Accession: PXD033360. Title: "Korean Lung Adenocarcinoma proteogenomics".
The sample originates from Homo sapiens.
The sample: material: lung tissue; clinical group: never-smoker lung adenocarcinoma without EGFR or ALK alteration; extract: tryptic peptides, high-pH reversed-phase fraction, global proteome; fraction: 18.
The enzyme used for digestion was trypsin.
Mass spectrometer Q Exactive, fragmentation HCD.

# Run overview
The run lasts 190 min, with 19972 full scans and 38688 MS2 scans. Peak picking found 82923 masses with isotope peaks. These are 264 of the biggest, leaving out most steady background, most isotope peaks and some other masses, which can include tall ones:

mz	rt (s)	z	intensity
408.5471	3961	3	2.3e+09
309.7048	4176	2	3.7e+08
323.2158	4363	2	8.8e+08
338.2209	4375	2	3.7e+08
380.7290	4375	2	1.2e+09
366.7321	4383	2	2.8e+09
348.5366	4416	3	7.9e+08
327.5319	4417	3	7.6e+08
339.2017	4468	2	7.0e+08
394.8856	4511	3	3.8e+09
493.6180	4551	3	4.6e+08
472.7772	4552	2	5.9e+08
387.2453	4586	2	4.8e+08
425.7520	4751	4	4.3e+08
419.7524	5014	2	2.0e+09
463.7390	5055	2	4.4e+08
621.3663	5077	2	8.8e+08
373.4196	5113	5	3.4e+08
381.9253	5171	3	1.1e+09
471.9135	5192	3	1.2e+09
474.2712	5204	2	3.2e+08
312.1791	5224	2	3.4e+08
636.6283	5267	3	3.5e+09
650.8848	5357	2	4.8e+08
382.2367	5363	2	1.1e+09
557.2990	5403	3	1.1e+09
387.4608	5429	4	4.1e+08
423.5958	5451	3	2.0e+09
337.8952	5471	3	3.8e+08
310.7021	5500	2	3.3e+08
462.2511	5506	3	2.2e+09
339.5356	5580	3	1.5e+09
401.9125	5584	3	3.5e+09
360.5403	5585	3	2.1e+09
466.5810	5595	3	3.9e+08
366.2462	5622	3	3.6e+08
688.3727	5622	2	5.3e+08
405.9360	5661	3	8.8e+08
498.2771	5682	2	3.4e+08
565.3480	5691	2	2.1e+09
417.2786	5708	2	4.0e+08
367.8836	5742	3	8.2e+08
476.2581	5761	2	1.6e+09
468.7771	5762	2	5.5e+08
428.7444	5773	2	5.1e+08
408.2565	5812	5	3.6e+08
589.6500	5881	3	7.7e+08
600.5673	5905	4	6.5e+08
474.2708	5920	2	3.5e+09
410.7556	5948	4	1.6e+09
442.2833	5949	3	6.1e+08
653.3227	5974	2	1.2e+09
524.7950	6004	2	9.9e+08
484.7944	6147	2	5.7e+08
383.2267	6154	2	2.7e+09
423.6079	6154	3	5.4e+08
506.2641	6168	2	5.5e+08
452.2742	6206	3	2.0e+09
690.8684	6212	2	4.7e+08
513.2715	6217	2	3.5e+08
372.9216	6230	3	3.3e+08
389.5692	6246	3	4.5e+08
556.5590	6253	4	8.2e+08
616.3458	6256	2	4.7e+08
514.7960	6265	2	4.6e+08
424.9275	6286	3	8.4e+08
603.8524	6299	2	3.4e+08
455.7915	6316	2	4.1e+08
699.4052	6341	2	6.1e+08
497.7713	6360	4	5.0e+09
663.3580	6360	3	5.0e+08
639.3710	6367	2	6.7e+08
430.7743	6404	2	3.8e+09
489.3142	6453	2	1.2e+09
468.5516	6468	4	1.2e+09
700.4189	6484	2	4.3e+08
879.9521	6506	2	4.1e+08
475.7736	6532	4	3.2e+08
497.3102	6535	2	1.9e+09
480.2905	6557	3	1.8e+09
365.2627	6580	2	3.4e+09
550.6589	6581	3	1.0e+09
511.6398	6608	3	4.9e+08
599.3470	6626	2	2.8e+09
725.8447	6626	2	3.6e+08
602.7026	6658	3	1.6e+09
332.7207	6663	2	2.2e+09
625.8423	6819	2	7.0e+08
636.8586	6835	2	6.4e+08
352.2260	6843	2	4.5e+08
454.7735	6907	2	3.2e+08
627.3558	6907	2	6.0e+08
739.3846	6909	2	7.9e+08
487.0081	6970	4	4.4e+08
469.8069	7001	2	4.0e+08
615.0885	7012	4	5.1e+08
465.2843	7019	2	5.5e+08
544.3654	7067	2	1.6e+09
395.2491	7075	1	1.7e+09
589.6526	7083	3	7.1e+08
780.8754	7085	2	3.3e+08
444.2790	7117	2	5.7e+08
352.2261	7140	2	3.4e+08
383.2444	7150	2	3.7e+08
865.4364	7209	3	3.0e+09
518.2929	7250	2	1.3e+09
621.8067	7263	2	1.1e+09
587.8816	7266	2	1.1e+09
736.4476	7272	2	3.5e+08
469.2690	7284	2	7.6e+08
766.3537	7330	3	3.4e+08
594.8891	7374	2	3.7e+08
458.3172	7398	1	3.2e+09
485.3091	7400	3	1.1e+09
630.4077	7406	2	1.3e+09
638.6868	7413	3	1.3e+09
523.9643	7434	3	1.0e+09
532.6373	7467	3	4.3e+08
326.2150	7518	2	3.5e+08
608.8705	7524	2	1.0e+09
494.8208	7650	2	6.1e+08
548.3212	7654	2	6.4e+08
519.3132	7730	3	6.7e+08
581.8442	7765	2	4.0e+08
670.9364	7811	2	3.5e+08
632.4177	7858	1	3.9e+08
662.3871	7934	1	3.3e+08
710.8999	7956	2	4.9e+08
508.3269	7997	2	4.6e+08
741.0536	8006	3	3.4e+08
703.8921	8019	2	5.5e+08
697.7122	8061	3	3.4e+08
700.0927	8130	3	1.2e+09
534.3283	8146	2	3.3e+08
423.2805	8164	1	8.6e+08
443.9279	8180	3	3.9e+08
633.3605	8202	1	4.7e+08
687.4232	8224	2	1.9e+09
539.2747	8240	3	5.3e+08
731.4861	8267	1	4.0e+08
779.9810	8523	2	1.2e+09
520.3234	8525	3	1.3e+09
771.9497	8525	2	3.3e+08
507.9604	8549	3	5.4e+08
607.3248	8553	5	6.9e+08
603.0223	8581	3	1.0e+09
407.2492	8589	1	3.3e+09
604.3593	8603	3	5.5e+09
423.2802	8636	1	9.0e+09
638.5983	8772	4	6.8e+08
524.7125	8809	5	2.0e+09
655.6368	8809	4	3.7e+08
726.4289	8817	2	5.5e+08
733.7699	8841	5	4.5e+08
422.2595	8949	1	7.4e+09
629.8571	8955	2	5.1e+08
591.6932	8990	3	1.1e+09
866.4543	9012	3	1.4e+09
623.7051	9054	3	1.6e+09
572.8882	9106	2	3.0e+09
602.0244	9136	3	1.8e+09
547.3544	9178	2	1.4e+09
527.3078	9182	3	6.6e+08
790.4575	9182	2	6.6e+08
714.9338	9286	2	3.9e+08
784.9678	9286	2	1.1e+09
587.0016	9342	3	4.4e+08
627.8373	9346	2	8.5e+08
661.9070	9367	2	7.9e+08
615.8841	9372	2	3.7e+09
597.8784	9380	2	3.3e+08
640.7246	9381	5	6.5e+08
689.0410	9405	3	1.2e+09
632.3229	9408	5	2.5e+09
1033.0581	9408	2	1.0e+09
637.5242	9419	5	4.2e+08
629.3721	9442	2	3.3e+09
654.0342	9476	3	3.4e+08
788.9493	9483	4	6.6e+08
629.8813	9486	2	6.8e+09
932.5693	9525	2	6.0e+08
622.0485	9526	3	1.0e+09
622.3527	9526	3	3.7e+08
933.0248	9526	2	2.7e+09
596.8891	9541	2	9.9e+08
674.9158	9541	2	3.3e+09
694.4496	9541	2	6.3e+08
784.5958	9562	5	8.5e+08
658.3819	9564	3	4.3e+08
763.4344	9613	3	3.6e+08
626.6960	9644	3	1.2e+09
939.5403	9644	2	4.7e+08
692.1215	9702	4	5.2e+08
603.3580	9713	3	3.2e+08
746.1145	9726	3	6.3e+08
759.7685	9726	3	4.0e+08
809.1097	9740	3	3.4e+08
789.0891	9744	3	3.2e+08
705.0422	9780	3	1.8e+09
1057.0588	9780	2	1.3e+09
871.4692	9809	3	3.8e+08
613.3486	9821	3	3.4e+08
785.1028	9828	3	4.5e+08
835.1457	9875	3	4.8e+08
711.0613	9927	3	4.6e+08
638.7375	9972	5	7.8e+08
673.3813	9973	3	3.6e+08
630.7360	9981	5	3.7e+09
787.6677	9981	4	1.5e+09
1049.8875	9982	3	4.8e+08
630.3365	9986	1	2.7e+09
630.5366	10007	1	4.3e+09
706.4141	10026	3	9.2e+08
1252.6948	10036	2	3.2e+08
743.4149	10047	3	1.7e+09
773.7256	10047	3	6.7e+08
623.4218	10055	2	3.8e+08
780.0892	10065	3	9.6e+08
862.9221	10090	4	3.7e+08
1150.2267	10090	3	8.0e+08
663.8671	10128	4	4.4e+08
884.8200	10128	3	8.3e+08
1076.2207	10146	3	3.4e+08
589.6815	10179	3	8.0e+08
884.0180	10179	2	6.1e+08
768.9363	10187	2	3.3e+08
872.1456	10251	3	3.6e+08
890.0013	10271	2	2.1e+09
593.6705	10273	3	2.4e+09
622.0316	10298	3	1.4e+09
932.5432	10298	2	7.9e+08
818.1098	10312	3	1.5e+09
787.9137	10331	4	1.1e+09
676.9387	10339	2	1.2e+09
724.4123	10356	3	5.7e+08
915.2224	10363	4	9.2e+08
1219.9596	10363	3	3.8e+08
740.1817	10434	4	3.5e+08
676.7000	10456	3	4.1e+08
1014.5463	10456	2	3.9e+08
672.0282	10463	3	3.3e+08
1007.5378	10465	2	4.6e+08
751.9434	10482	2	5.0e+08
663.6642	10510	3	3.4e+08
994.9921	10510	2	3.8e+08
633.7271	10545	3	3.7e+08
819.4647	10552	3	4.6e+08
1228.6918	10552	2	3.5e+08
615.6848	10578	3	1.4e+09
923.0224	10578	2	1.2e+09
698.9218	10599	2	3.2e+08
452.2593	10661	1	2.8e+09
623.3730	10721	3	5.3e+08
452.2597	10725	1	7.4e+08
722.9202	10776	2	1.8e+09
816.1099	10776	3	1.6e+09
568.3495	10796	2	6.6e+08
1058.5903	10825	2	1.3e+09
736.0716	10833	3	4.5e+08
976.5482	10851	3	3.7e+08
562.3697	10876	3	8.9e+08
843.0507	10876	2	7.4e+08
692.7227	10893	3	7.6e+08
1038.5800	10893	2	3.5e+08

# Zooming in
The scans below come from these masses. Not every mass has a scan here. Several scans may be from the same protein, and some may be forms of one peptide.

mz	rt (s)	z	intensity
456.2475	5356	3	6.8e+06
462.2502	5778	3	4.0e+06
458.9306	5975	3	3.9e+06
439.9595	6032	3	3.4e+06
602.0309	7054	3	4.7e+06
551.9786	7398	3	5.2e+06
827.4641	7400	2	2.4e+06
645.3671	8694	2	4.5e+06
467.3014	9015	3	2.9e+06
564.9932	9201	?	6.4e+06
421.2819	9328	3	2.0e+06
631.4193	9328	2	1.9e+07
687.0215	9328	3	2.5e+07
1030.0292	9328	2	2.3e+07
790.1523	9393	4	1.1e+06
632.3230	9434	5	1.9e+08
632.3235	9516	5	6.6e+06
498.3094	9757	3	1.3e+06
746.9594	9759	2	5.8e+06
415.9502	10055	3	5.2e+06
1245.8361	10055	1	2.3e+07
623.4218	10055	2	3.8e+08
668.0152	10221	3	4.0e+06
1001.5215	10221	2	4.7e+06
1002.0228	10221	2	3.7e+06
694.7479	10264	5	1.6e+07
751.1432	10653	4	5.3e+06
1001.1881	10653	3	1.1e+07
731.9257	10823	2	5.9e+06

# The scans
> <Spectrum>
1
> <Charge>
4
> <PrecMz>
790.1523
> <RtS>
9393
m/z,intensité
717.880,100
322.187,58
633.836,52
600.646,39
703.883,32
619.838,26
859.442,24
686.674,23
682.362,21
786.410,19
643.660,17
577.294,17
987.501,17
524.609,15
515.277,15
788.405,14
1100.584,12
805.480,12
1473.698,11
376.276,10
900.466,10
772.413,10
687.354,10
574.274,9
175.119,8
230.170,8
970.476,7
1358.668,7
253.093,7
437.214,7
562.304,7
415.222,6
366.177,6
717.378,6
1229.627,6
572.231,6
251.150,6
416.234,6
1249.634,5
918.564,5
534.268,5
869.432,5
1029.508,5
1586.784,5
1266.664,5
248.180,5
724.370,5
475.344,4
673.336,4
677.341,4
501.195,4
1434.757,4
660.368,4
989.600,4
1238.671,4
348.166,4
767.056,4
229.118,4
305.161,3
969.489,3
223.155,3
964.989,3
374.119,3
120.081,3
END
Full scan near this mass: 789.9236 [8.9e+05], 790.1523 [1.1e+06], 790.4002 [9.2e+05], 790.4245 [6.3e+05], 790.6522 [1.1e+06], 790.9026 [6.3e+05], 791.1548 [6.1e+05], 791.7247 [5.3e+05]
Best match: [TMT6plex]-GEAGERGPP[Oxidation]GLPAHLDEELQATLHDFR
Estimated confidence: 0.70
Assignments: 120.08 Imm-F, 175.12 y1, 223.16 internal HL-CO, 229.12 internal LD, 230.17 tag ion, 251.15 internal HL, 253.09 internal HD, 305.16 y2-NH3, 322.19 y2, 366.18 internal HLD, 374.12 internal DEE, 415.22 b6++, 416.23 b2, 437.21 y3, 524.61 b14+++, 534.27 internal PAHLD, 562.30 b15+++, 574.27 y4, 577.29 b10++, 600.65 b16+++, 633.84 b11++, 643.66 b17+++, 673.34 b5, 682.36 b12++, 686.67 b18+++, 687.35 y5, 717.88 b13++, 724.37 b19+++, 767.06 b20+++, 786.41 b14++, 788.41 y6, 859.44 y7, 869.43 b7-NH3, 900.47 b16++, 964.99 b17++, 969.49 y8-H2O, 970.48 y8-NH3, 987.50 y8, 1029.51 b18++, 1100.58 y9, 1229.63 y10, 1238.67 a11, 1249.63 b11-NH3, 1266.66 b11, 1358.67 y11, 1434.76 b13, 1473.70 y12, 1586.78 y13

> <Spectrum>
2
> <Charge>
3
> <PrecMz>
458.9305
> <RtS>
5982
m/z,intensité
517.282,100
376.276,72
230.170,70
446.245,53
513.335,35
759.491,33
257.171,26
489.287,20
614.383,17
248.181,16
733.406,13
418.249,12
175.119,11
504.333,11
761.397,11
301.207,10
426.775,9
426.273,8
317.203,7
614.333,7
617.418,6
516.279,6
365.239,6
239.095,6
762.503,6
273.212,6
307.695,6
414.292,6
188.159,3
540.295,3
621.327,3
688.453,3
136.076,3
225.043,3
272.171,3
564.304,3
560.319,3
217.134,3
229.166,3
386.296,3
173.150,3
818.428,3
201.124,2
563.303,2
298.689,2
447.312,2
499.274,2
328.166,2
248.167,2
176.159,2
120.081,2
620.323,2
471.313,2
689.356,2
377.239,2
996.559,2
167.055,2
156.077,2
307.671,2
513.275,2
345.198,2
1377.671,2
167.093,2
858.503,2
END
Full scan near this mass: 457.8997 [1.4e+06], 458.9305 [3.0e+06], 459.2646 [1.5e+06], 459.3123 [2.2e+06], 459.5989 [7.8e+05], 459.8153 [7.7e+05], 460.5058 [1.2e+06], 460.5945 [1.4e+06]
Best match: [TMT6plex]-SEAPFTHK[TMT6plex]
Estimated confidence: 0.99
Assignments: 120.08 Imm-F, 230.17 tag ion, 257.17 y2++, 298.69 y3-H2O++, 307.70 y3++, 317.20 b1, 376.28 y1, 418.25 a2, 446.25 b2, 489.29 a3, 499.27 b3-H2O, 513.34 y2, 517.28 b3, 614.33 b4, 614.38 y3, 733.41 a5, 761.40 b5, 858.50 y5

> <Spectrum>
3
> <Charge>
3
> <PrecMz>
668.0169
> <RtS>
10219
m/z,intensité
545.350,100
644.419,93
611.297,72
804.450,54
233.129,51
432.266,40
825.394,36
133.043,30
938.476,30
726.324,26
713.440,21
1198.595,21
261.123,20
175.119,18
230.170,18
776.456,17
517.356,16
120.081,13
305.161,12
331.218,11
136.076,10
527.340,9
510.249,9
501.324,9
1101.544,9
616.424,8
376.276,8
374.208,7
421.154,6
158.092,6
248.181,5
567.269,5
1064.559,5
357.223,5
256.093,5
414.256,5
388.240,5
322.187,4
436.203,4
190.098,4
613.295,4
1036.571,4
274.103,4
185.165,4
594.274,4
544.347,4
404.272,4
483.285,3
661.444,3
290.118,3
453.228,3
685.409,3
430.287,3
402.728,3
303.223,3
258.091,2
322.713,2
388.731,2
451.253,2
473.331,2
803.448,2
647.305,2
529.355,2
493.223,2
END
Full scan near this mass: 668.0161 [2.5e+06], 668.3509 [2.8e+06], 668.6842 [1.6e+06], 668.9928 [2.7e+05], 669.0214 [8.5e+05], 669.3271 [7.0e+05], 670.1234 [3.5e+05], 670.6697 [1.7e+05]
Best match: [TMT6plex]-TTLVC[Carbamidomethyl]PYLVDTGMFR
Estimated confidence: 0.99
Assignments: 120.08 Imm-F, 133.04 Imm-C(cam), 136.08 Imm-Y, 158.09 y1-NH3, 175.12 y1, 230.17 tag ion, 233.13 internal PY-CO, 256.09 internal DTG-H2O, 258.09 internal C[Carbamidomethyl]P, 261.12 internal PY, 274.10 internal DTG, 290.12 internal TGM, 303.22 a1, 305.16 y2-NH3, 322.19 y2, 331.22 b1, 374.21 internal PYL, 404.27 a2, 414.26 b2-H2O, 421.15 internal C[Carbamidomethyl]PY, 432.27 b2, 436.20 y3-NH3, 453.23 y3, 493.22 y4-NH3, 510.25 y4, 517.36 a3, 527.34 b3-H2O, 545.35 b3, 594.27 y5-NH3, 611.30 y5, 616.42 a4, 644.42 b4, 726.32 y6, 776.46 a5, 804.45 b5, 825.39 y7, 938.48 y8, 1036.57 a7, 1064.56 b7, 1101.54 y9, 1198.60 y10

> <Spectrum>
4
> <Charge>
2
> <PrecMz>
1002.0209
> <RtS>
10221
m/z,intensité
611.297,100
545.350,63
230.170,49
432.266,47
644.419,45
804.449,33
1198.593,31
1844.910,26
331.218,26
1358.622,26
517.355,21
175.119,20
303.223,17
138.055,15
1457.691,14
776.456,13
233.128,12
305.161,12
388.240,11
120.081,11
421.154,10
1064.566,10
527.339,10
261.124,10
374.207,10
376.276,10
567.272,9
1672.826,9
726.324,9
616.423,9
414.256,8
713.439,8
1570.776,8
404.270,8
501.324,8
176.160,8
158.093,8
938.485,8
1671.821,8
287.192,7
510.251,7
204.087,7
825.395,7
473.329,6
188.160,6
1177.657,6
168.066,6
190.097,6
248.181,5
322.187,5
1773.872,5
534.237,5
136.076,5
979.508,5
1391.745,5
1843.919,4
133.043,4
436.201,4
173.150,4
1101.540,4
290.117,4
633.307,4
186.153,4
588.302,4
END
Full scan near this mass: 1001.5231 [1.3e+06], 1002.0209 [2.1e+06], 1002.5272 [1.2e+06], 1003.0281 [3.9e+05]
Best match: [TMT6plex]-TTLVC[Carbamidomethyl]PYLVDTGMFR isolated at M+1
Estimated confidence: 0.99
Assignments: 120.08 Imm-F, 133.04 Imm-C(cam), 136.08 Imm-Y, 158.09 y1-NH3, 175.12 y1, 230.17 tag ion, 233.13 internal PY-CO, 261.12 internal PY, 290.12 internal TGM, 303.22 a1, 305.16 y2-NH3, 322.19 y2, 331.22 b1, 374.21 internal PYL, 404.27 a2, 414.26 b2-H2O, 421.15 internal C[Carbamidomethyl]PY, 432.27 b2, 436.20 y3-NH3, 510.25 y4, 517.36 a3, 527.34 b3-H2O, 534.24 internal C[Carbamidomethyl]PYL, 545.35 b3, 588.30 internal PYLVD, 611.30 y5, 616.42 a4, 644.42 b4, 726.32 y6, 776.46 a5, 804.45 b5, 825.40 y7, 938.49 y8, 1064.57 b7, 1101.54 y9, 1177.66 b8, 1198.59 y10, 1358.62 y11, 1391.75 b10, 1457.69 y12, 1570.78 y13, 1671.82 y14, 1672.83 y14 iso1

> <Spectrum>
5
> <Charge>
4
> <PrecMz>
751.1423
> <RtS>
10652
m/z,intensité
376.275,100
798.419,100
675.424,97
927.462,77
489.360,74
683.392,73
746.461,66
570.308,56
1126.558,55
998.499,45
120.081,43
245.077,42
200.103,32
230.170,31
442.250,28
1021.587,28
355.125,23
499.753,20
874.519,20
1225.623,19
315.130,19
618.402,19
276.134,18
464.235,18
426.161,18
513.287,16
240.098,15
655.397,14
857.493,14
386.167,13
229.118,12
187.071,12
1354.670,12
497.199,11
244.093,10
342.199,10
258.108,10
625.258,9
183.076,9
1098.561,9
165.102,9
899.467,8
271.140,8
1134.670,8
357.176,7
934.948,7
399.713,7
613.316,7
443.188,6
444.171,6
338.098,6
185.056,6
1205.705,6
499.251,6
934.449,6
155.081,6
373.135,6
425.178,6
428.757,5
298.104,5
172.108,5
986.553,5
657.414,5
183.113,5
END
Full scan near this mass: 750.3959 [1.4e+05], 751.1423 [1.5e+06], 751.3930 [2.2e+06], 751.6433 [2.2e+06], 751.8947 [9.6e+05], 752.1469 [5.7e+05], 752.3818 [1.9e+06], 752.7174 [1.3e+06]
Best match: [TMT6plex]-PDAGIDEAQVEQDAQALFQAGELK[TMT6plex]
Estimated confidence: 0.99
Assignments: 120.08 Imm-F, 172.11 internal AQ-CO, 187.07 internal DA, 200.10 internal AQ, 229.12 internal ID, 230.17 tag ion, 240.10 internal EQ-H2O, 244.09 internal QD, 245.08 internal DE, 258.11 internal EQ, 271.14 internal AQA, 276.13 internal FQ, 315.13 internal QDA, 355.13 internal EQD-H2O, 357.18 internal QVE, 373.14 internal EQD, 376.28 y1, 386.17 internal DAQA, 428.76 y6-H2O++, 442.25 b2, 443.19 internal QDAQ, 444.17 internal DEAQ, 489.36 y2, 513.29 b3, 570.31 b4, 618.40 y3, 655.40 a5, 657.41 y4-H2O, 675.42 y4, 683.39 b5, 746.46 y5, 798.42 b6, 857.49 y6-NH3, 874.52 y6, 899.47 a7, 927.46 b7, 998.50 b8, 1021.59 y7, 1098.56 a9, 1126.56 b9, 1134.67 y8, 1205.71 y9, 1225.62 b10, 1354.67 b11

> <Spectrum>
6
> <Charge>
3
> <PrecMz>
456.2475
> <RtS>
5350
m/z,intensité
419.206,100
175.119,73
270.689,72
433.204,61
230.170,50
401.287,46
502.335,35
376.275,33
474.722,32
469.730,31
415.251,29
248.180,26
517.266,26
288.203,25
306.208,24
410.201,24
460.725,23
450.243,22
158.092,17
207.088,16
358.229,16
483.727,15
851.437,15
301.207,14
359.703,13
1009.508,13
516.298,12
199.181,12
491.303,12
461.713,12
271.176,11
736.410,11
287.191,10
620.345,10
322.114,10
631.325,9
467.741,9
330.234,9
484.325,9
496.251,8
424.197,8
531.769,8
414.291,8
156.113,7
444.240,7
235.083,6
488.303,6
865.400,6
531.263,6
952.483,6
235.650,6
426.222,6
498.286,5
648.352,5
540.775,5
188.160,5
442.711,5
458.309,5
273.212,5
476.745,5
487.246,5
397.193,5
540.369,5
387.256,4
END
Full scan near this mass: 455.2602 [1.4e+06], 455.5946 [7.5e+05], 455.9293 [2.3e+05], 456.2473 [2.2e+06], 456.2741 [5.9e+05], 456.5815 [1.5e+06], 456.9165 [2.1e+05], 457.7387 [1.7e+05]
Best match: [TMT6plex]-GAGTDD[Dehydrated]HTLIR
Estimated confidence: 0.85
Assignments: 158.09 y1-NH3, 175.12 y1, 207.09 internal D[Dehydrated]H-CO, 230.17 tag ion, 235.08 internal D[Dehydrated]H, 271.18 y2-NH3, 287.19 b1, 288.20 y2, 330.23 a2, 358.23 b2, 359.70 y6-H2O++, 387.26 a3, 401.29 y3, 415.25 b3, 424.20 b7-H2O++, 426.22 y7++, 433.20 b7++, 450.24 precursor-H2O+++, 467.74 y8-H2O++, 474.72 b8-H2O++, 476.75 y8++, 483.73 b8++, 484.33 y4-H2O, 488.30 a4, 496.25 y9-H2O++, 498.29 b4-H2O, 502.34 y4, 516.30 b4, 531.26 b9-H2O++, 531.77 y10-H2O++, 540.78 y10++, 631.33 b5, 736.41 y6, 851.44 y7, 865.40 b7, 952.48 y8, 1009.51 y9

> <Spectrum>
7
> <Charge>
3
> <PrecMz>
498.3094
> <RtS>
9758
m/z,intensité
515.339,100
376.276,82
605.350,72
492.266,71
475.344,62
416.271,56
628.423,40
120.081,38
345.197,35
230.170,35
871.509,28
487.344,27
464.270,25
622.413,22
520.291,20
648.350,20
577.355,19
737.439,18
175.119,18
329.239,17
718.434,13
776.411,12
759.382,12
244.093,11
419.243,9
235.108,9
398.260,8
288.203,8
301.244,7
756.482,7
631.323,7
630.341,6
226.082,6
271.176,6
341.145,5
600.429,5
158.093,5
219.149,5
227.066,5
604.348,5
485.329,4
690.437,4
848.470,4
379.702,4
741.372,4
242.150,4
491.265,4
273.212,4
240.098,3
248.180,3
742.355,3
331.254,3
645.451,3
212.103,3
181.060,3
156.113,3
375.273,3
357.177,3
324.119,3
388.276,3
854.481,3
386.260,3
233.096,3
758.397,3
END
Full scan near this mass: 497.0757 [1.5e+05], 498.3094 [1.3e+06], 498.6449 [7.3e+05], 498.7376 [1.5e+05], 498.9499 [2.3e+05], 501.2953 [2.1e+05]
Best match: [TMT6plex]-VSVIQDFVK[TMT6plex]
Estimated confidence: 0.99
Assignments: 120.08 Imm-F, 230.17 tag ion, 242.15 internal IQ, 244.09 internal QD, 301.24 a1, 329.24 b1, 357.18 internal IQD, 376.28 y1, 388.28 a2, 398.26 b2-H2O, 416.27 b2, 475.34 y2, 487.34 a3, 515.34 b3, 600.43 a4, 622.41 y3, 628.42 b4, 737.44 y4, 756.48 b5, 848.47 y5-NH3, 854.48 b6-NH3, 871.51 b6
Apparently also in the isolation window: [TMT6plex]-DFLLQQTMLR (3+, m/z 498.62): 175.12 y1, 288.20 y2, 419.24 y3, 492.27 b2, 520.29 y4, 605.35 b3, 648.35 y5, 718.43 b4, 776.41 y6

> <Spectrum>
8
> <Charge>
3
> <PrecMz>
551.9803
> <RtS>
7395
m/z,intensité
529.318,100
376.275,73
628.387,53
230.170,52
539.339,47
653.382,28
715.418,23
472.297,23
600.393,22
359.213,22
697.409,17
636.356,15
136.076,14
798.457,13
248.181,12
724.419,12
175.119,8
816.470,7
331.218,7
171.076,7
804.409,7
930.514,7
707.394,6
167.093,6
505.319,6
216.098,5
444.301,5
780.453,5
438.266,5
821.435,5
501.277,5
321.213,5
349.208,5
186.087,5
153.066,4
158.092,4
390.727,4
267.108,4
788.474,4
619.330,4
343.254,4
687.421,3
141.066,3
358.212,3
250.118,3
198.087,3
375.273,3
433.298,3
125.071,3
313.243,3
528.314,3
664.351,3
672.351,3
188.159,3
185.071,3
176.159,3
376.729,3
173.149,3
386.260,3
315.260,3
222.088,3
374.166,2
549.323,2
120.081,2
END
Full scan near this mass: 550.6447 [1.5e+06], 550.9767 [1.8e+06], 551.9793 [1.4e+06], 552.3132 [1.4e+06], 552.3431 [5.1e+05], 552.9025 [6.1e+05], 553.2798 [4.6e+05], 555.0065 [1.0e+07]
Best match: [TMT6plex]-ELGVSTNANYK[TMT6plex]
Estimated confidence: 0.99
Assignments: 136.08 Imm-Y, 158.09 internal NA-CO, 186.09 internal NA, 198.09 internal TN-H2O, 216.10 internal TN, 230.17 tag ion, 331.22 a1, 359.21 b1, 374.17 internal STNA, 376.28 y1, 444.30 a2, 472.30 b2, 529.32 b3, 539.34 y2, 600.39 a4, 628.39 b4, 636.36 y3-NH3, 653.38 y3, 687.42 a5, 697.41 b5-H2O, 707.39 y4-NH3, 715.42 b5, 724.42 y4, 788.47 a6, 798.46 b6-H2O, 816.47 b6, 821.44 y5-NH3, 930.51 b7

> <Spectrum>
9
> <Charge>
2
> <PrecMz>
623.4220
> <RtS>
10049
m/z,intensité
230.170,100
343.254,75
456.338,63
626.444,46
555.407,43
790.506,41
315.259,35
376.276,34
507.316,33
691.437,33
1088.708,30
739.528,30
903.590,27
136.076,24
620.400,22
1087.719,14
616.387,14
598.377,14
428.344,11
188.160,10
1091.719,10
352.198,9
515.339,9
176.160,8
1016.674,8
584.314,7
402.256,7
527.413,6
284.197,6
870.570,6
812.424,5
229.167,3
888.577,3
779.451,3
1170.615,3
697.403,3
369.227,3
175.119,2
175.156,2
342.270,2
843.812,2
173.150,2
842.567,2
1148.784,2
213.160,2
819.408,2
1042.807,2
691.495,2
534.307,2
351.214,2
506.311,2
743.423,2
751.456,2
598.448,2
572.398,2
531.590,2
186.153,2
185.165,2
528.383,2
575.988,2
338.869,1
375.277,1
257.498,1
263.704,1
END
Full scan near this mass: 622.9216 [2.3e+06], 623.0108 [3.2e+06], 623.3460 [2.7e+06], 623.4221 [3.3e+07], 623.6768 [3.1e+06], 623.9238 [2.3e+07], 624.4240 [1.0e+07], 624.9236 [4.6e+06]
Best match: [TMT6plex]-LIVALMK[TMT6plex]
Estimated confidence: 0.90
Other contenders: [TMT6plex]-ILVAIMK[TMT6plex] 0.05
The I/L forms fit the peaks equally well.
Assignments, assuming the first: 185.17 internal IV-CO, 213.16 internal IV, 230.17 tag ion, 284.20 internal IVA, 315.26 a1, 343.25 b1, 376.28 y1, 428.34 a2, 456.34 b2, 507.32 y2, 527.41 a3, 555.41 b3, 598.45 a4, 620.40 y3, 626.44 b4, 691.44 y4, 739.53 b5, 790.51 y5, 870.57 b6, 903.59 y6

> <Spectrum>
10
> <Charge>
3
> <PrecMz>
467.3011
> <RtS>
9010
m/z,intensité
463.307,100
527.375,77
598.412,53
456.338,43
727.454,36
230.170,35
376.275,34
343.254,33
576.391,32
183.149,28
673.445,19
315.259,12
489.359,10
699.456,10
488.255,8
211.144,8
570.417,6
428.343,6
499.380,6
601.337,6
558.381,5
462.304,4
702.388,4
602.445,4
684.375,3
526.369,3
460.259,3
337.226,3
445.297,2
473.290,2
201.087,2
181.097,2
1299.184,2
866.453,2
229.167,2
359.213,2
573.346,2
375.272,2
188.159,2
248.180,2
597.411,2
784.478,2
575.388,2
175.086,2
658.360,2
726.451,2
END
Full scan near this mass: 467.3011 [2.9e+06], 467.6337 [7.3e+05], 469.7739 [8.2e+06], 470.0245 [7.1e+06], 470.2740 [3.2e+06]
Best match: [TMT6plex]-LLAAEPLSK[TMT6plex]
Estimated confidence: 0.99
Assignments: 183.15 internal PL-CO, 201.09 internal AE, 211.14 internal PL, 230.17 tag ion, 315.26 a1, 337.23 y4++, 343.25 b1, 376.28 y1, 428.34 a2, 445.30 y2-H2O, 456.34 b2, 463.31 y2, 499.38 a3, 527.38 b3, 558.38 y3-H2O, 570.42 a4, 576.39 y3, 598.41 b4, 673.45 y4, 699.46 a5, 727.45 b5, 784.48 y5-H2O

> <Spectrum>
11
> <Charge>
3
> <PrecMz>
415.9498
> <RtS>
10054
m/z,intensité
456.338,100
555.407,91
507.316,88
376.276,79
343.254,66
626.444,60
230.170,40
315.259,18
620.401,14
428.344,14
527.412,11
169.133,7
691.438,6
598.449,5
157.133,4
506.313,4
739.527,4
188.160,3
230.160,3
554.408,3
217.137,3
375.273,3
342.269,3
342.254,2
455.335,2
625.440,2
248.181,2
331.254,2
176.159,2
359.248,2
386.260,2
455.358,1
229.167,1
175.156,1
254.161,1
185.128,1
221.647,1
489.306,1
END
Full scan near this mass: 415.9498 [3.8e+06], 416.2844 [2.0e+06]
Same neutral mass as scan 9, at another charge and at about the same time. The peaks in common include that scan's b2, b3, b4, b5, y1, y2, y3 and y4.
Best match: [TMT6plex]-LIVALMK[TMT6plex]
Estimated confidence: 0.90
Other contenders: [TMT6plex]-ILVAIMK[TMT6plex] 0.05
The I/L forms fit the peaks equally well.
Assignments, assuming the first: 157.13 internal AL-CO, 185.13 internal AL, 230.17 tag ion, 254.16 y2++, 315.26 a1, 343.25 b1, 359.25 y1-NH3, 376.28 y1, 428.34 a2, 456.34 b2, 489.31 y2-H2O, 507.32 y2, 527.41 a3, 555.41 b3, 598.45 a4, 620.40 y3, 626.44 b4, 691.44 y4, 739.53 b5

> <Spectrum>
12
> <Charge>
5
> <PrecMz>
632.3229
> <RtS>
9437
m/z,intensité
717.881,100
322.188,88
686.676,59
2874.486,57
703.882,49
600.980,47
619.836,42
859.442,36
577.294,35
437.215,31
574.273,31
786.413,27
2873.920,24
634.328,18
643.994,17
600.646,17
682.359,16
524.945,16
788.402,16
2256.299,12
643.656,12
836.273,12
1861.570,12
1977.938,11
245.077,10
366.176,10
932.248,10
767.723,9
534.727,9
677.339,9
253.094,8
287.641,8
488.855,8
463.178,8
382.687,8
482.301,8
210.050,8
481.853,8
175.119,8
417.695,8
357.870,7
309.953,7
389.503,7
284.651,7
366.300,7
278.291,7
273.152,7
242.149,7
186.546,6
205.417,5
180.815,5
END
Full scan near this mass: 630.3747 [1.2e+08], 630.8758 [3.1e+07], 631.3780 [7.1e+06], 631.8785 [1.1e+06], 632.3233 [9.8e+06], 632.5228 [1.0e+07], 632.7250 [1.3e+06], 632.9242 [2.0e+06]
Best match: [TMT6plex]-GEAGERGPP[Oxidation]GLPAHLDEELQATLHDFR
Estimated confidence: 0.70
Assignments: 175.12 y1, 242.15 internal LQ, 245.08 internal DE, 253.09 internal HD, 287.64 y4++, 322.19 y2, 366.18 internal HLD, 437.22 y3, 574.27 y4, 577.29 b10++, 600.65 b16+++, 643.66 b17+++, 643.99 b17+++ iso1, 682.36 b12++, 686.68 b18+++, 717.88 b13++, 786.41 b14++, 788.40 y6, 859.44 y7

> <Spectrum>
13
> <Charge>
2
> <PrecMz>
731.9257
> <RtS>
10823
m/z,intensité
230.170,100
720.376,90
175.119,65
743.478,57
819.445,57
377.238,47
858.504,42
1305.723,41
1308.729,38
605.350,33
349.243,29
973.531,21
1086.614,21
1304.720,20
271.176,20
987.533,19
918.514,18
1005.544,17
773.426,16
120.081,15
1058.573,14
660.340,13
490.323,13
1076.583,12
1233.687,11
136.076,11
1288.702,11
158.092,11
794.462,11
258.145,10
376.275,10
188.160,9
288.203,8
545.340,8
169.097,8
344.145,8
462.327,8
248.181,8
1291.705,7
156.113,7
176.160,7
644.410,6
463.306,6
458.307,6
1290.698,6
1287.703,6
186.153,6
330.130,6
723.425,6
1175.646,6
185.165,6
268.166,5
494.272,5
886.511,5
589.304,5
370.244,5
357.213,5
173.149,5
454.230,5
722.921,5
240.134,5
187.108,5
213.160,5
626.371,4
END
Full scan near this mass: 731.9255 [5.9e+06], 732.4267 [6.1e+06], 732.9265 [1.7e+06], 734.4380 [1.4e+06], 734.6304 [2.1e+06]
Best match: [TMT6plex]-FIDDVVSAVLR
Estimated confidence: 0.99
Assignments: 120.08 Imm-F, 158.09 y1-NH3, 169.10 internal VS-H2O, 175.12 y1, 185.17 internal VL-CO, 187.11 internal VS, 213.16 internal VL, 230.17 tag ion, 240.13 internal VSA-H2O, 258.15 internal VSA, 271.18 y2-NH3, 288.20 y2, 330.13 internal DDV, 344.15 internal IDD, 349.24 a1, 357.21 internal VVSA, 370.24 y3-NH3, 377.24 b1, 458.31 y4, 462.33 a2, 490.32 b2, 545.34 y5, 605.35 b3, 644.41 y6, 720.38 b4, 722.92 precursor-H2O++, 723.43 precursor-H2O++ iso1, 743.48 y7, 819.45 b5, 858.50 y8, 918.51 b6, 973.53 y9, 987.53 b7-H2O, 1005.54 b7, 1058.57 b8-H2O, 1076.58 b8, 1086.61 y10, 1175.65 b9

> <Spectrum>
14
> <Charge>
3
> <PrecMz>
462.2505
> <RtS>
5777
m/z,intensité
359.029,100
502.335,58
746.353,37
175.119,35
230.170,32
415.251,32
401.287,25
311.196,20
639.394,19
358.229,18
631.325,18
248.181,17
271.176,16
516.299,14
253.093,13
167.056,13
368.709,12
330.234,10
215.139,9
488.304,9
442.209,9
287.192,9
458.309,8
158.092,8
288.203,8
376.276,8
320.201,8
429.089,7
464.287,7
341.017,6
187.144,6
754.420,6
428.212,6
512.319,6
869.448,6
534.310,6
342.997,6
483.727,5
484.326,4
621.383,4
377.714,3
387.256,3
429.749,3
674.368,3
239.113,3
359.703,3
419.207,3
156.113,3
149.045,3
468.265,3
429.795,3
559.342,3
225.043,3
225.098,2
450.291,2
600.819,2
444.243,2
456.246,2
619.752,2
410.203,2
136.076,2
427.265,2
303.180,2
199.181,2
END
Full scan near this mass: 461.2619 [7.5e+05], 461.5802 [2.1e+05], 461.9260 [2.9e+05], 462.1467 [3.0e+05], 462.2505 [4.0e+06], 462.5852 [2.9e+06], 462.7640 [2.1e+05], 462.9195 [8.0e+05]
Relative to scan 6, the neutral mass is about 18.01 Da heavier. Recurring here: that scan's b2, b3, b4, b5, y1, y2, y3 and y4. Moved by the same mass, divided by the ion's charge: that scan's b7++ to 442.21, y6 to 754.42, y7 to 869.45.
Best match: [TMT6plex]-GAGTDDHTLIR
Estimated confidence: 0.99
Assignments: 158.09 y1-NH3, 175.12 y1, 187.14 internal TL-CO, 215.14 internal TL, 225.10 internal DH-CO, 230.17 tag ion, 239.11 internal HT, 253.09 internal DH, 271.18 y2-NH3, 287.19 b1, 288.20 y2, 311.20 y5-H2O++, 320.20 y5++, 330.23 a2, 358.23 b2, 368.71 y6-H2O++, 377.71 y6++, 387.26 a3, 401.29 y3, 415.25 b3, 442.21 b7++, 456.25 precursor-H2O+++, 483.73 b8-H2O++, 484.33 y4-H2O, 488.30 a4, 502.34 y4, 516.30 b4, 621.38 y5-H2O, 631.33 b5, 639.39 y5, 746.35 b6, 754.42 y6, 869.45 y7

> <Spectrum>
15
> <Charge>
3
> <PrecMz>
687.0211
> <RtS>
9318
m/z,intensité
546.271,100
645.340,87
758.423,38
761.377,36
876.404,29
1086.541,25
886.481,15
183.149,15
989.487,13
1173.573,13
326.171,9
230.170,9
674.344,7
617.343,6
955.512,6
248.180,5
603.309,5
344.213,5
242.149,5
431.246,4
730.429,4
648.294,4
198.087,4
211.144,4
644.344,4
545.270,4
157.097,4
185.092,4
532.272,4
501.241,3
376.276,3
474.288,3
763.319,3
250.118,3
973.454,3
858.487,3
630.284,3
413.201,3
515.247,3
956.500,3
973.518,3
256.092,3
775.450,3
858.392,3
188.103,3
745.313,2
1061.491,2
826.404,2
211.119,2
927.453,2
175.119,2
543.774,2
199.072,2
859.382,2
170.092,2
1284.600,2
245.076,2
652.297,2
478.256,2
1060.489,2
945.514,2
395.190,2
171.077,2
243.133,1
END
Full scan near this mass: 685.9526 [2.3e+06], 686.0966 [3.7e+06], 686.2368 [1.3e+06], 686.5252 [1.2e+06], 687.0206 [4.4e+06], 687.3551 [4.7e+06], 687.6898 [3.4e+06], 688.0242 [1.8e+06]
Best match: [TMT6plex]-NSDVLQSPLDSAARDEL
Estimated confidence: 0.99
Assignments: 157.10 internal SP-CO, 183.15 internal PL-CO, 185.09 internal SP, 211.14 internal PL, 230.17 tag ion, 242.15 internal LQ, 243.13 y2-H2O, 245.08 internal DE, 326.17 internal PLD, 344.21 b1, 413.20 internal SPLD, 431.25 b2, 515.25 y4-NH3, 532.27 y4, 543.77 y10++, 546.27 b3, 603.31 y5, 617.34 a4, 645.34 b4, 674.34 y6, 730.43 a5, 758.42 b5, 761.38 y7, 858.39 y8-H2O, 858.49 a6, 859.38 y8-NH3, 876.40 y8, 886.48 b6, 945.51 a7, 955.51 b7-H2O, 973.52 b7, 989.49 y9, 1086.54 y10, 1173.57 y11, 1284.60 y12-NH3

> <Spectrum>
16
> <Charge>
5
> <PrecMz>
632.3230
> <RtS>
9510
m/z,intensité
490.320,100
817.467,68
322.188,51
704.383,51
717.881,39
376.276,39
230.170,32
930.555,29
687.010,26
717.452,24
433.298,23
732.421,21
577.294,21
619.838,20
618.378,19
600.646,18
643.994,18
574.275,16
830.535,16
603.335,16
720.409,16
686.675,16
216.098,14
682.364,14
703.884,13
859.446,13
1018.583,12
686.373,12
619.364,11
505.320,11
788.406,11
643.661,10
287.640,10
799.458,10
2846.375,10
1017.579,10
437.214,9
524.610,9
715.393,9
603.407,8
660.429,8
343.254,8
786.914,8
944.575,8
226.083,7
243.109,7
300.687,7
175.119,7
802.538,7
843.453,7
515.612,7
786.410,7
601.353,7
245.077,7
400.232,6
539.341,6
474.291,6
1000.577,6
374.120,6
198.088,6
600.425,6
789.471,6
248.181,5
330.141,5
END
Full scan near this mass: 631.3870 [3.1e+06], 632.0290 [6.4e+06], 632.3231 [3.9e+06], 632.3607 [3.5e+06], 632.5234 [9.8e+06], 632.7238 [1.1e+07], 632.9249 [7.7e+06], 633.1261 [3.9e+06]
Best match: [TMT6plex]-GEAGERGPP[Oxidation]GLPAHLDEELQATLHDFR
Estimated confidence: 0.70
Assignments: 175.12 y1, 230.17 tag ion, 287.64 y4++, 322.19 y2, 374.12 internal DEE, 437.21 y3, 524.61 b14+++, 574.28 y4, 577.29 b10++, 600.65 b16+++, 643.66 b17+++, 643.99 b17+++ iso1, 682.36 b12++, 686.68 b18+++, 687.01 b18+++ iso1, 717.88 b13++, 786.41 b14++, 786.91 b14++ iso1, 788.41 y6, 859.45 y7

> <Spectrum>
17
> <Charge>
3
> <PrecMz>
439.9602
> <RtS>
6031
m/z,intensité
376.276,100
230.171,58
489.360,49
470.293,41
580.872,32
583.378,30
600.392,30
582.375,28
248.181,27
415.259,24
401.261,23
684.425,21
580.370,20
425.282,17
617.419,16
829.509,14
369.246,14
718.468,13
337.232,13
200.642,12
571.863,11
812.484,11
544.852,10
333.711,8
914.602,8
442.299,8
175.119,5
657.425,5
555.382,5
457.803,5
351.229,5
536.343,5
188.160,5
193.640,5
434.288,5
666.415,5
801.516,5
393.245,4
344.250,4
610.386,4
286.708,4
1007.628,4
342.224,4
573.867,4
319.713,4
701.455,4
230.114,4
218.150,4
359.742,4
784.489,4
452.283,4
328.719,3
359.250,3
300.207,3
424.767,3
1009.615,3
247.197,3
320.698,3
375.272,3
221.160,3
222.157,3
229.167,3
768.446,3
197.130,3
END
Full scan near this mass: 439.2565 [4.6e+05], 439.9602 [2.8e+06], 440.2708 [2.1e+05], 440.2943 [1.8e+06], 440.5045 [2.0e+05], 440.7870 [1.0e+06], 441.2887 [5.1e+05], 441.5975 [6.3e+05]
Best match: [TMT6plex]-RTLTQIK[TMT6plex]
Estimated confidence: 0.98
Assignments: 193.64 b1++, 230.11 internal TQ, 230.17 tag ion, 342.22 b4-H2O++, 351.23 b4++, 359.25 y1-NH3, 376.28 y1, 415.26 b5++, 434.29 precursor-NH3+++, 457.80 y6-H2O++, 470.29 b2-NH3, 489.36 y2, 583.38 b3-NH3, 617.42 y3, 684.43 b4-NH3, 701.46 b4, 718.47 y4, 801.52 a5, 812.48 b5-NH3, 829.51 b5

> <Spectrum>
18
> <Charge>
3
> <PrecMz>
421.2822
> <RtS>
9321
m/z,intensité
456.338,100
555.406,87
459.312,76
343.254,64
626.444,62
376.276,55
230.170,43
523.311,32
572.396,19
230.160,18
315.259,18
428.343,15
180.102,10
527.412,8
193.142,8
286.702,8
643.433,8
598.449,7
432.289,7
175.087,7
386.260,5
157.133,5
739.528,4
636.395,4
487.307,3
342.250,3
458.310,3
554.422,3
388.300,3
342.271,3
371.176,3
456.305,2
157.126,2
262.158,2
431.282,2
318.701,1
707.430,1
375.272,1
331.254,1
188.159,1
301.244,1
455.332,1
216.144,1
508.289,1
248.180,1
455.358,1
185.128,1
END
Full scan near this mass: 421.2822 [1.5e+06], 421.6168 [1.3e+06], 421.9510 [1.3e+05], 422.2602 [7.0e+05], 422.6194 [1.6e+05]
Relative to scan 9, the neutral mass is about 16.00 Da heavier. Recurring here: scan 9's b1, b2, b3, b4, b5 and y1. Moved by the same mass: that scan's y2 to 523.31, y3 to 636.40, y4 to 707.43.
Best match: [TMT6plex]-LIVALM[Oxidation]K[TMT6plex]
Estimated confidence: 0.90
Other contenders: [TMT6plex]-ILVAIM[Oxidation]K[TMT6plex] 0.05
The I/L forms fit the peaks equally well.
Assignments, assuming the first: 157.13 internal AL-CO, 185.13 internal AL, 230.16 y2-CH4SO++, 230.17 tag ion, 262.16 y2++, 286.70 y3-CH4SO++, 315.26 a1, 318.70 y3++, 343.25 b1, 376.28 y1, 428.34 a2, 456.34 b2, 459.31 y2-CH4SO, 523.31 y2, 527.41 a3, 555.41 b3, 572.40 y3-CH4SO, 598.45 a4, 626.44 b4, 636.40 y3, 643.43 y4-CH4SO, 707.43 y4, 739.53 b5

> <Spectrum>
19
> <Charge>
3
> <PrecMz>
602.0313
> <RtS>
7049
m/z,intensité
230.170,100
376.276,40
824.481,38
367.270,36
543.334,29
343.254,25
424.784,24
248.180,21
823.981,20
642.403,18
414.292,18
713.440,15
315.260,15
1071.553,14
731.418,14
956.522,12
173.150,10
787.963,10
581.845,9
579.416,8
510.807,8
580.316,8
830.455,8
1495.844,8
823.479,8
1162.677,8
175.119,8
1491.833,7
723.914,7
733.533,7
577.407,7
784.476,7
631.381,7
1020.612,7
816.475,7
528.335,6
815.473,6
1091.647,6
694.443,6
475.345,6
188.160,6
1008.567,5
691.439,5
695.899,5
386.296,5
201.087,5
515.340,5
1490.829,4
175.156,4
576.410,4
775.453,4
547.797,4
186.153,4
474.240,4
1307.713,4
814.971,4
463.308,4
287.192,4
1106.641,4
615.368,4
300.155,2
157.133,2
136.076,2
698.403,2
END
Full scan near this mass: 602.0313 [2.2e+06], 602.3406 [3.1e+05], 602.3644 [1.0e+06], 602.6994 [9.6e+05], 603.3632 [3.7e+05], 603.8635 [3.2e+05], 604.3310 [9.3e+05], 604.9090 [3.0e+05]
Best match: [TMT6plex]-LAEVAAGDDK[TMT6plex]K[TMT6plex]
Estimated confidence: 0.99
Assignments: 201.09 internal AE, 230.17 tag ion, 300.16 internal AEV, 315.26 a1, 343.25 b1, 367.27 y2++, 376.28 y1, 386.30 a2, 414.29 b2, 424.78 y3++, 510.81 y5++, 515.34 a3, 543.33 b3, 581.85 y7++, 631.38 y8++, 642.40 b4, 695.90 y9++, 713.44 b5, 731.42 y10++, 733.53 y2, 784.48 b6, 956.52 b8, 1020.61 y5, 1071.55 b9, 1091.65 y6, 1162.68 y7

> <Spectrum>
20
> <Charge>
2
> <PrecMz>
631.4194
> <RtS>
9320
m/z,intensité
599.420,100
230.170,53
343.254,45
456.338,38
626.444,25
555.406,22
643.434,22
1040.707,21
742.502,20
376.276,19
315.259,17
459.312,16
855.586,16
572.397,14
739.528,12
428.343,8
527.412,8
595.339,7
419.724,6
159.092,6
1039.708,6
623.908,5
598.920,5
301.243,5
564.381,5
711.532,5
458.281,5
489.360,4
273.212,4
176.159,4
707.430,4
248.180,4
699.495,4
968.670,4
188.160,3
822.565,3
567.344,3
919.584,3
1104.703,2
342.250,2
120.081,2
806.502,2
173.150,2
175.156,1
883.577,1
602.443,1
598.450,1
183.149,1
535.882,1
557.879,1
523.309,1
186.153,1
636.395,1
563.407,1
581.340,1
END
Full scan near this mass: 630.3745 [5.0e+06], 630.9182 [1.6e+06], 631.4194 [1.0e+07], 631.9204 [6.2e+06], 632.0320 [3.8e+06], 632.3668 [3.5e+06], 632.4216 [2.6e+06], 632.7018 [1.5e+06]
Same neutral mass as scan 18, at another charge and at about the same time. Shared peaks include that scan's b2, b3, b4, b5, y1, y2, y3 and y4.
Best match: [TMT6plex]-LIVALM[Oxidation]K[TMT6plex]
Estimated confidence: 0.90
Other contenders: [TMT6plex]-ILVAIM[Oxidation]K[TMT6plex] 0.05
The I/L forms fit the peaks equally well.
Assignments, assuming the first: 230.17 tag ion, 315.26 a1, 343.25 b1, 376.28 y1, 428.34 a2, 456.34 b2, 459.31 y2-CH4SO, 523.31 y2, 527.41 a3, 555.41 b3, 572.40 y3-CH4SO, 598.45 a4, 599.42 precursor-CH4SO++, 626.44 b4, 636.40 y3, 643.43 y4-CH4SO, 707.43 y4, 711.53 a5, 739.53 b5, 742.50 y5-CH4SO, 806.50 y5, 822.57 b6-CH4SO, 855.59 y6-CH4SO, 919.58 y6

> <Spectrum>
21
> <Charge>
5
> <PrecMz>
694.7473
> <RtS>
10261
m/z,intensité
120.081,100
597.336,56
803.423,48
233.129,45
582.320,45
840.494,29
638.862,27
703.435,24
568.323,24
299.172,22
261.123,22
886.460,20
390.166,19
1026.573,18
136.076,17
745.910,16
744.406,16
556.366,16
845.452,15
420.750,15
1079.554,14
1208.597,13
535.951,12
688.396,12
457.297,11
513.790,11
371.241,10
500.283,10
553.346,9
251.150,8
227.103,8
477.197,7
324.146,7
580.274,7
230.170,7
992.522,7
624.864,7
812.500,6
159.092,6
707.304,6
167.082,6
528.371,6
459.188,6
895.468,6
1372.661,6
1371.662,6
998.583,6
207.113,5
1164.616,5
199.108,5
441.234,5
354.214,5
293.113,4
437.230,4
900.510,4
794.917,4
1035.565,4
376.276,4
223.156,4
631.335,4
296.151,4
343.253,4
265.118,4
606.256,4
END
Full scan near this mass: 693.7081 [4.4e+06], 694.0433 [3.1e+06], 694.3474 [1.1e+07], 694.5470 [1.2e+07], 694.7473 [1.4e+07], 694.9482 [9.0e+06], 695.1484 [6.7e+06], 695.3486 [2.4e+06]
Best match: [TMT6plex]-LNVFHWHLVDDPSFPYESFTFPELM[Oxidation]R isolated at M+1
Estimated confidence: 0.80
Other contenders: [TMT6plex]-LNVFHWHLVDDPSFP[Oxidation]YESFTFPELMR isolated at M+1 0.05; [TMT6plex]-LNVFHWHLVDDPSFPYESFTFP[Oxidation]ELMR isolated at M+1 0.05
Same sequence; the site is what is uncertain.
Assignments, assuming the first: 120.08 Imm-F, 136.08 Imm-Y, 159.09 Imm-W, 199.11 internal PE-CO, 223.16 internal HL-CO, 227.10 internal PE, 230.17 tag ion, 233.13 internal PY-CO, 251.15 internal HL, 261.12 internal PY, 265.12 internal YE-CO, 293.11 internal YE, 296.15 internal HW-CO, 324.15 internal HW, 343.25 b1, 371.24 y3-CH4SO, 390.17 internal PYE, 420.75 b5++, 437.23 internal WHL, 457.30 b2, 477.20 internal PYES, 500.28 y4-CH4SO, 513.79 b6++, 528.37 a3, 535.95 b11+++, 556.37 b3, 582.32 b7++, 597.34 y5-CH4SO, 638.86 b8++, 688.40 b9++, 703.44 b4, 744.41 y6-CH4SO, 745.91 b10++, 794.92 b11-NH3++, 803.42 b11++, 812.50 a5, 840.49 b5, 845.45 y7-CH4SO, 886.46 b13-H2O++, 895.47 b13++, 992.52 y8-CH4SO, 998.58 a6, 1026.57 b6, 1079.55 y9-CH4SO, 1208.60 y10-CH4SO, 1371.66 y11-CH4SO, 1372.66 y11-CH4SO iso1

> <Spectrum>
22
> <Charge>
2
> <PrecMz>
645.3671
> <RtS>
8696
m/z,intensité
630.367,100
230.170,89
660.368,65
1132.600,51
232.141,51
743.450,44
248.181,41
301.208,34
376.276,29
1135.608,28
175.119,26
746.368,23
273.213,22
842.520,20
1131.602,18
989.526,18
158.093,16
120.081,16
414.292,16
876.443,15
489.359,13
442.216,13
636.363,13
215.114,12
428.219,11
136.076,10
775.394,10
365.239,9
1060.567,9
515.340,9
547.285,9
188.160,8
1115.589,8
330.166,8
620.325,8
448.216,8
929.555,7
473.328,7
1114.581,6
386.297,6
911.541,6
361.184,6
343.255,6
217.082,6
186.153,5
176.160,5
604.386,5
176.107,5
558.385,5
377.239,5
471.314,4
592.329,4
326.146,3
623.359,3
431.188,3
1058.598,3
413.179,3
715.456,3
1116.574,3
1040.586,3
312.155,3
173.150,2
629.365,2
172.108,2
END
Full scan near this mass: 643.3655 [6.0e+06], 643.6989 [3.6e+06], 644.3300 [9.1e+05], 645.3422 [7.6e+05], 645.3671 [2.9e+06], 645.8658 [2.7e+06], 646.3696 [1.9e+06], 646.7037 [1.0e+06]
Best match: [TMT6plex]-ALTDLVSEGR
Estimated confidence: 0.99
Assignments: 158.09 y1-NH3, 175.12 y1, 215.11 y2-NH3, 217.08 internal TD, 230.17 tag ion, 232.14 y2, 273.21 a1, 301.21 b1, 312.16 internal LTD-H2O, 330.17 internal LTD, 361.18 y3, 386.30 a2, 414.29 b2, 431.19 y4-NH3, 448.22 y4, 515.34 b3, 547.29 y5, 630.37 b4, 636.36 precursor-H2O++, 660.37 y6, 715.46 a5, 743.45 b5, 775.39 y7, 842.52 b6, 876.44 y8, 911.54 b7-H2O, 929.56 b7, 989.53 y9, 1040.59 b8-H2O, 1058.60 b8

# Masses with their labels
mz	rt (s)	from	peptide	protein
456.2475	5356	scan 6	[TMT6plex]-GAGTDD[Dehydrated]HTLIR	ANXA5
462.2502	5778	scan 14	[TMT6plex]-GAGTDDHTLIR	ANXA5
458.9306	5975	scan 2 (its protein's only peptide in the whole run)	[TMT6plex]-SEAPFTHK[TMT6plex]	NEXN (rests on one peptide)
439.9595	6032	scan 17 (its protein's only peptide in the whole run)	[TMT6plex]-RTLTQIK[TMT6plex]	DNTTIP2 (rests on one peptide)
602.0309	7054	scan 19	[TMT6plex]-LAEVAAGDDK[TMT6plex]K[TMT6plex]	YWHAZ
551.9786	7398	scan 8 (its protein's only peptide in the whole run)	[TMT6plex]-ELGVSTNANYK[TMT6plex]	UBLCP1 (rests on one peptide)
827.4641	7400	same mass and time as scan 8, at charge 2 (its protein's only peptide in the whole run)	[TMT6plex]-ELGVSTNANYK[TMT6plex]	UBLCP1 (rests on one peptide)
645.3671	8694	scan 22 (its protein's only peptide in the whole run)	[TMT6plex]-ALTDLVSEGR	IRS2 (rests on one peptide)
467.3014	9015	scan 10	[TMT6plex]-LLAAEPLSK[TMT6plex]	COLGALT1
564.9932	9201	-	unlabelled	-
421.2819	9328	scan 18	[TMT6plex]-LIVALM[Oxidation]K[TMT6plex]	ANXA5 (or a close relative)
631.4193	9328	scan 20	[TMT6plex]-LIVALM[Oxidation]K[TMT6plex]	ANXA5 (or a close relative)
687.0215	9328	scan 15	[TMT6plex]-NSDVLQSPLDSAARDEL	COLGALT1
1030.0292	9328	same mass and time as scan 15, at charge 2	[TMT6plex]-NSDVLQSPLDSAARDEL	COLGALT1
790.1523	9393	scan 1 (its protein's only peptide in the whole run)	[TMT6plex]-GEAGERGPP[Oxidation]GLPAHLDEELQATLHDFR (uncertain)	SFTPA2, if the peptide is right (rests on one peptide)
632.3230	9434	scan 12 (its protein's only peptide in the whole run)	[TMT6plex]-GEAGERGPP[Oxidation]GLPAHLDEELQATLHDFR (uncertain)	SFTPA2, if the peptide is right (rests on one peptide)
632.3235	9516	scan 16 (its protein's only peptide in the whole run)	[TMT6plex]-GEAGERGPP[Oxidation]GLPAHLDEELQATLHDFR (uncertain)	SFTPA2, if the peptide is right (rests on one peptide)
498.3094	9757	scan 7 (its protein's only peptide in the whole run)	[TMT6plex]-VSVIQDFVK[TMT6plex]	CGGBP1 (rests on one peptide)
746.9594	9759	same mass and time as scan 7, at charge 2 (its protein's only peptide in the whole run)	[TMT6plex]-VSVIQDFVK[TMT6plex]	CGGBP1 (rests on one peptide)
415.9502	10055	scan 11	[TMT6plex]-LIVALMK[TMT6plex]	ANXA5 (or a close relative)
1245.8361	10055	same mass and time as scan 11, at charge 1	[TMT6plex]-LIVALMK[TMT6plex]	ANXA5 (or a close relative)
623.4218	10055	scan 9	[TMT6plex]-LIVALMK[TMT6plex]	ANXA5 (or a close relative)
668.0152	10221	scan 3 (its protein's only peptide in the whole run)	[TMT6plex]-TTLVC[Carbamidomethyl]PYLVDTGMFR	RDH10 (rests on one peptide)
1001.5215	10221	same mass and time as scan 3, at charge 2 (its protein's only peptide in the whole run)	[TMT6plex]-TTLVC[Carbamidomethyl]PYLVDTGMFR	RDH10 (rests on one peptide)
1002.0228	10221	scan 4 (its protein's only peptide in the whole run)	[TMT6plex]-TTLVC[Carbamidomethyl]PYLVDTGMFR isolated at M+1	RDH10 (rests on one peptide)
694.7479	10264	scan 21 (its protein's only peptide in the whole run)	[TMT6plex]-LNVFHWHLVDDPSFPYESFTFPELM[Oxidation]R isolated at M+1 (site uncertain)	HEXA (rests on one peptide)
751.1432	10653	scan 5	[TMT6plex]-PDAGIDEAQVEQDAQALFQAGELK[TMT6plex]	ANXA5
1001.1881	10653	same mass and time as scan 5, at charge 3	[TMT6plex]-PDAGIDEAQVEQDAQALFQAGELK[TMT6plex]	ANXA5
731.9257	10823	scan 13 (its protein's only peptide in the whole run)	[TMT6plex]-FIDDVVSAVLR	PCYOX1L (rests on one peptide)

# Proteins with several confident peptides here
- Scans 5, 6, 9, 11, 14, 18 and 20: 3 peptides of Annexin A5 (ANXA5, P08758). These scans cover residues 80-86, 163-186 and 261-271 of its 320 residues. 1 of the peptides could also come from a close relative.
- Scans 10 and 15: 2 peptides of Procollagen galactosyltransferase 1 (COLGALT1, Q8NBJ5). These scans cover residues 509-517 and 606-622 of its 622 residues.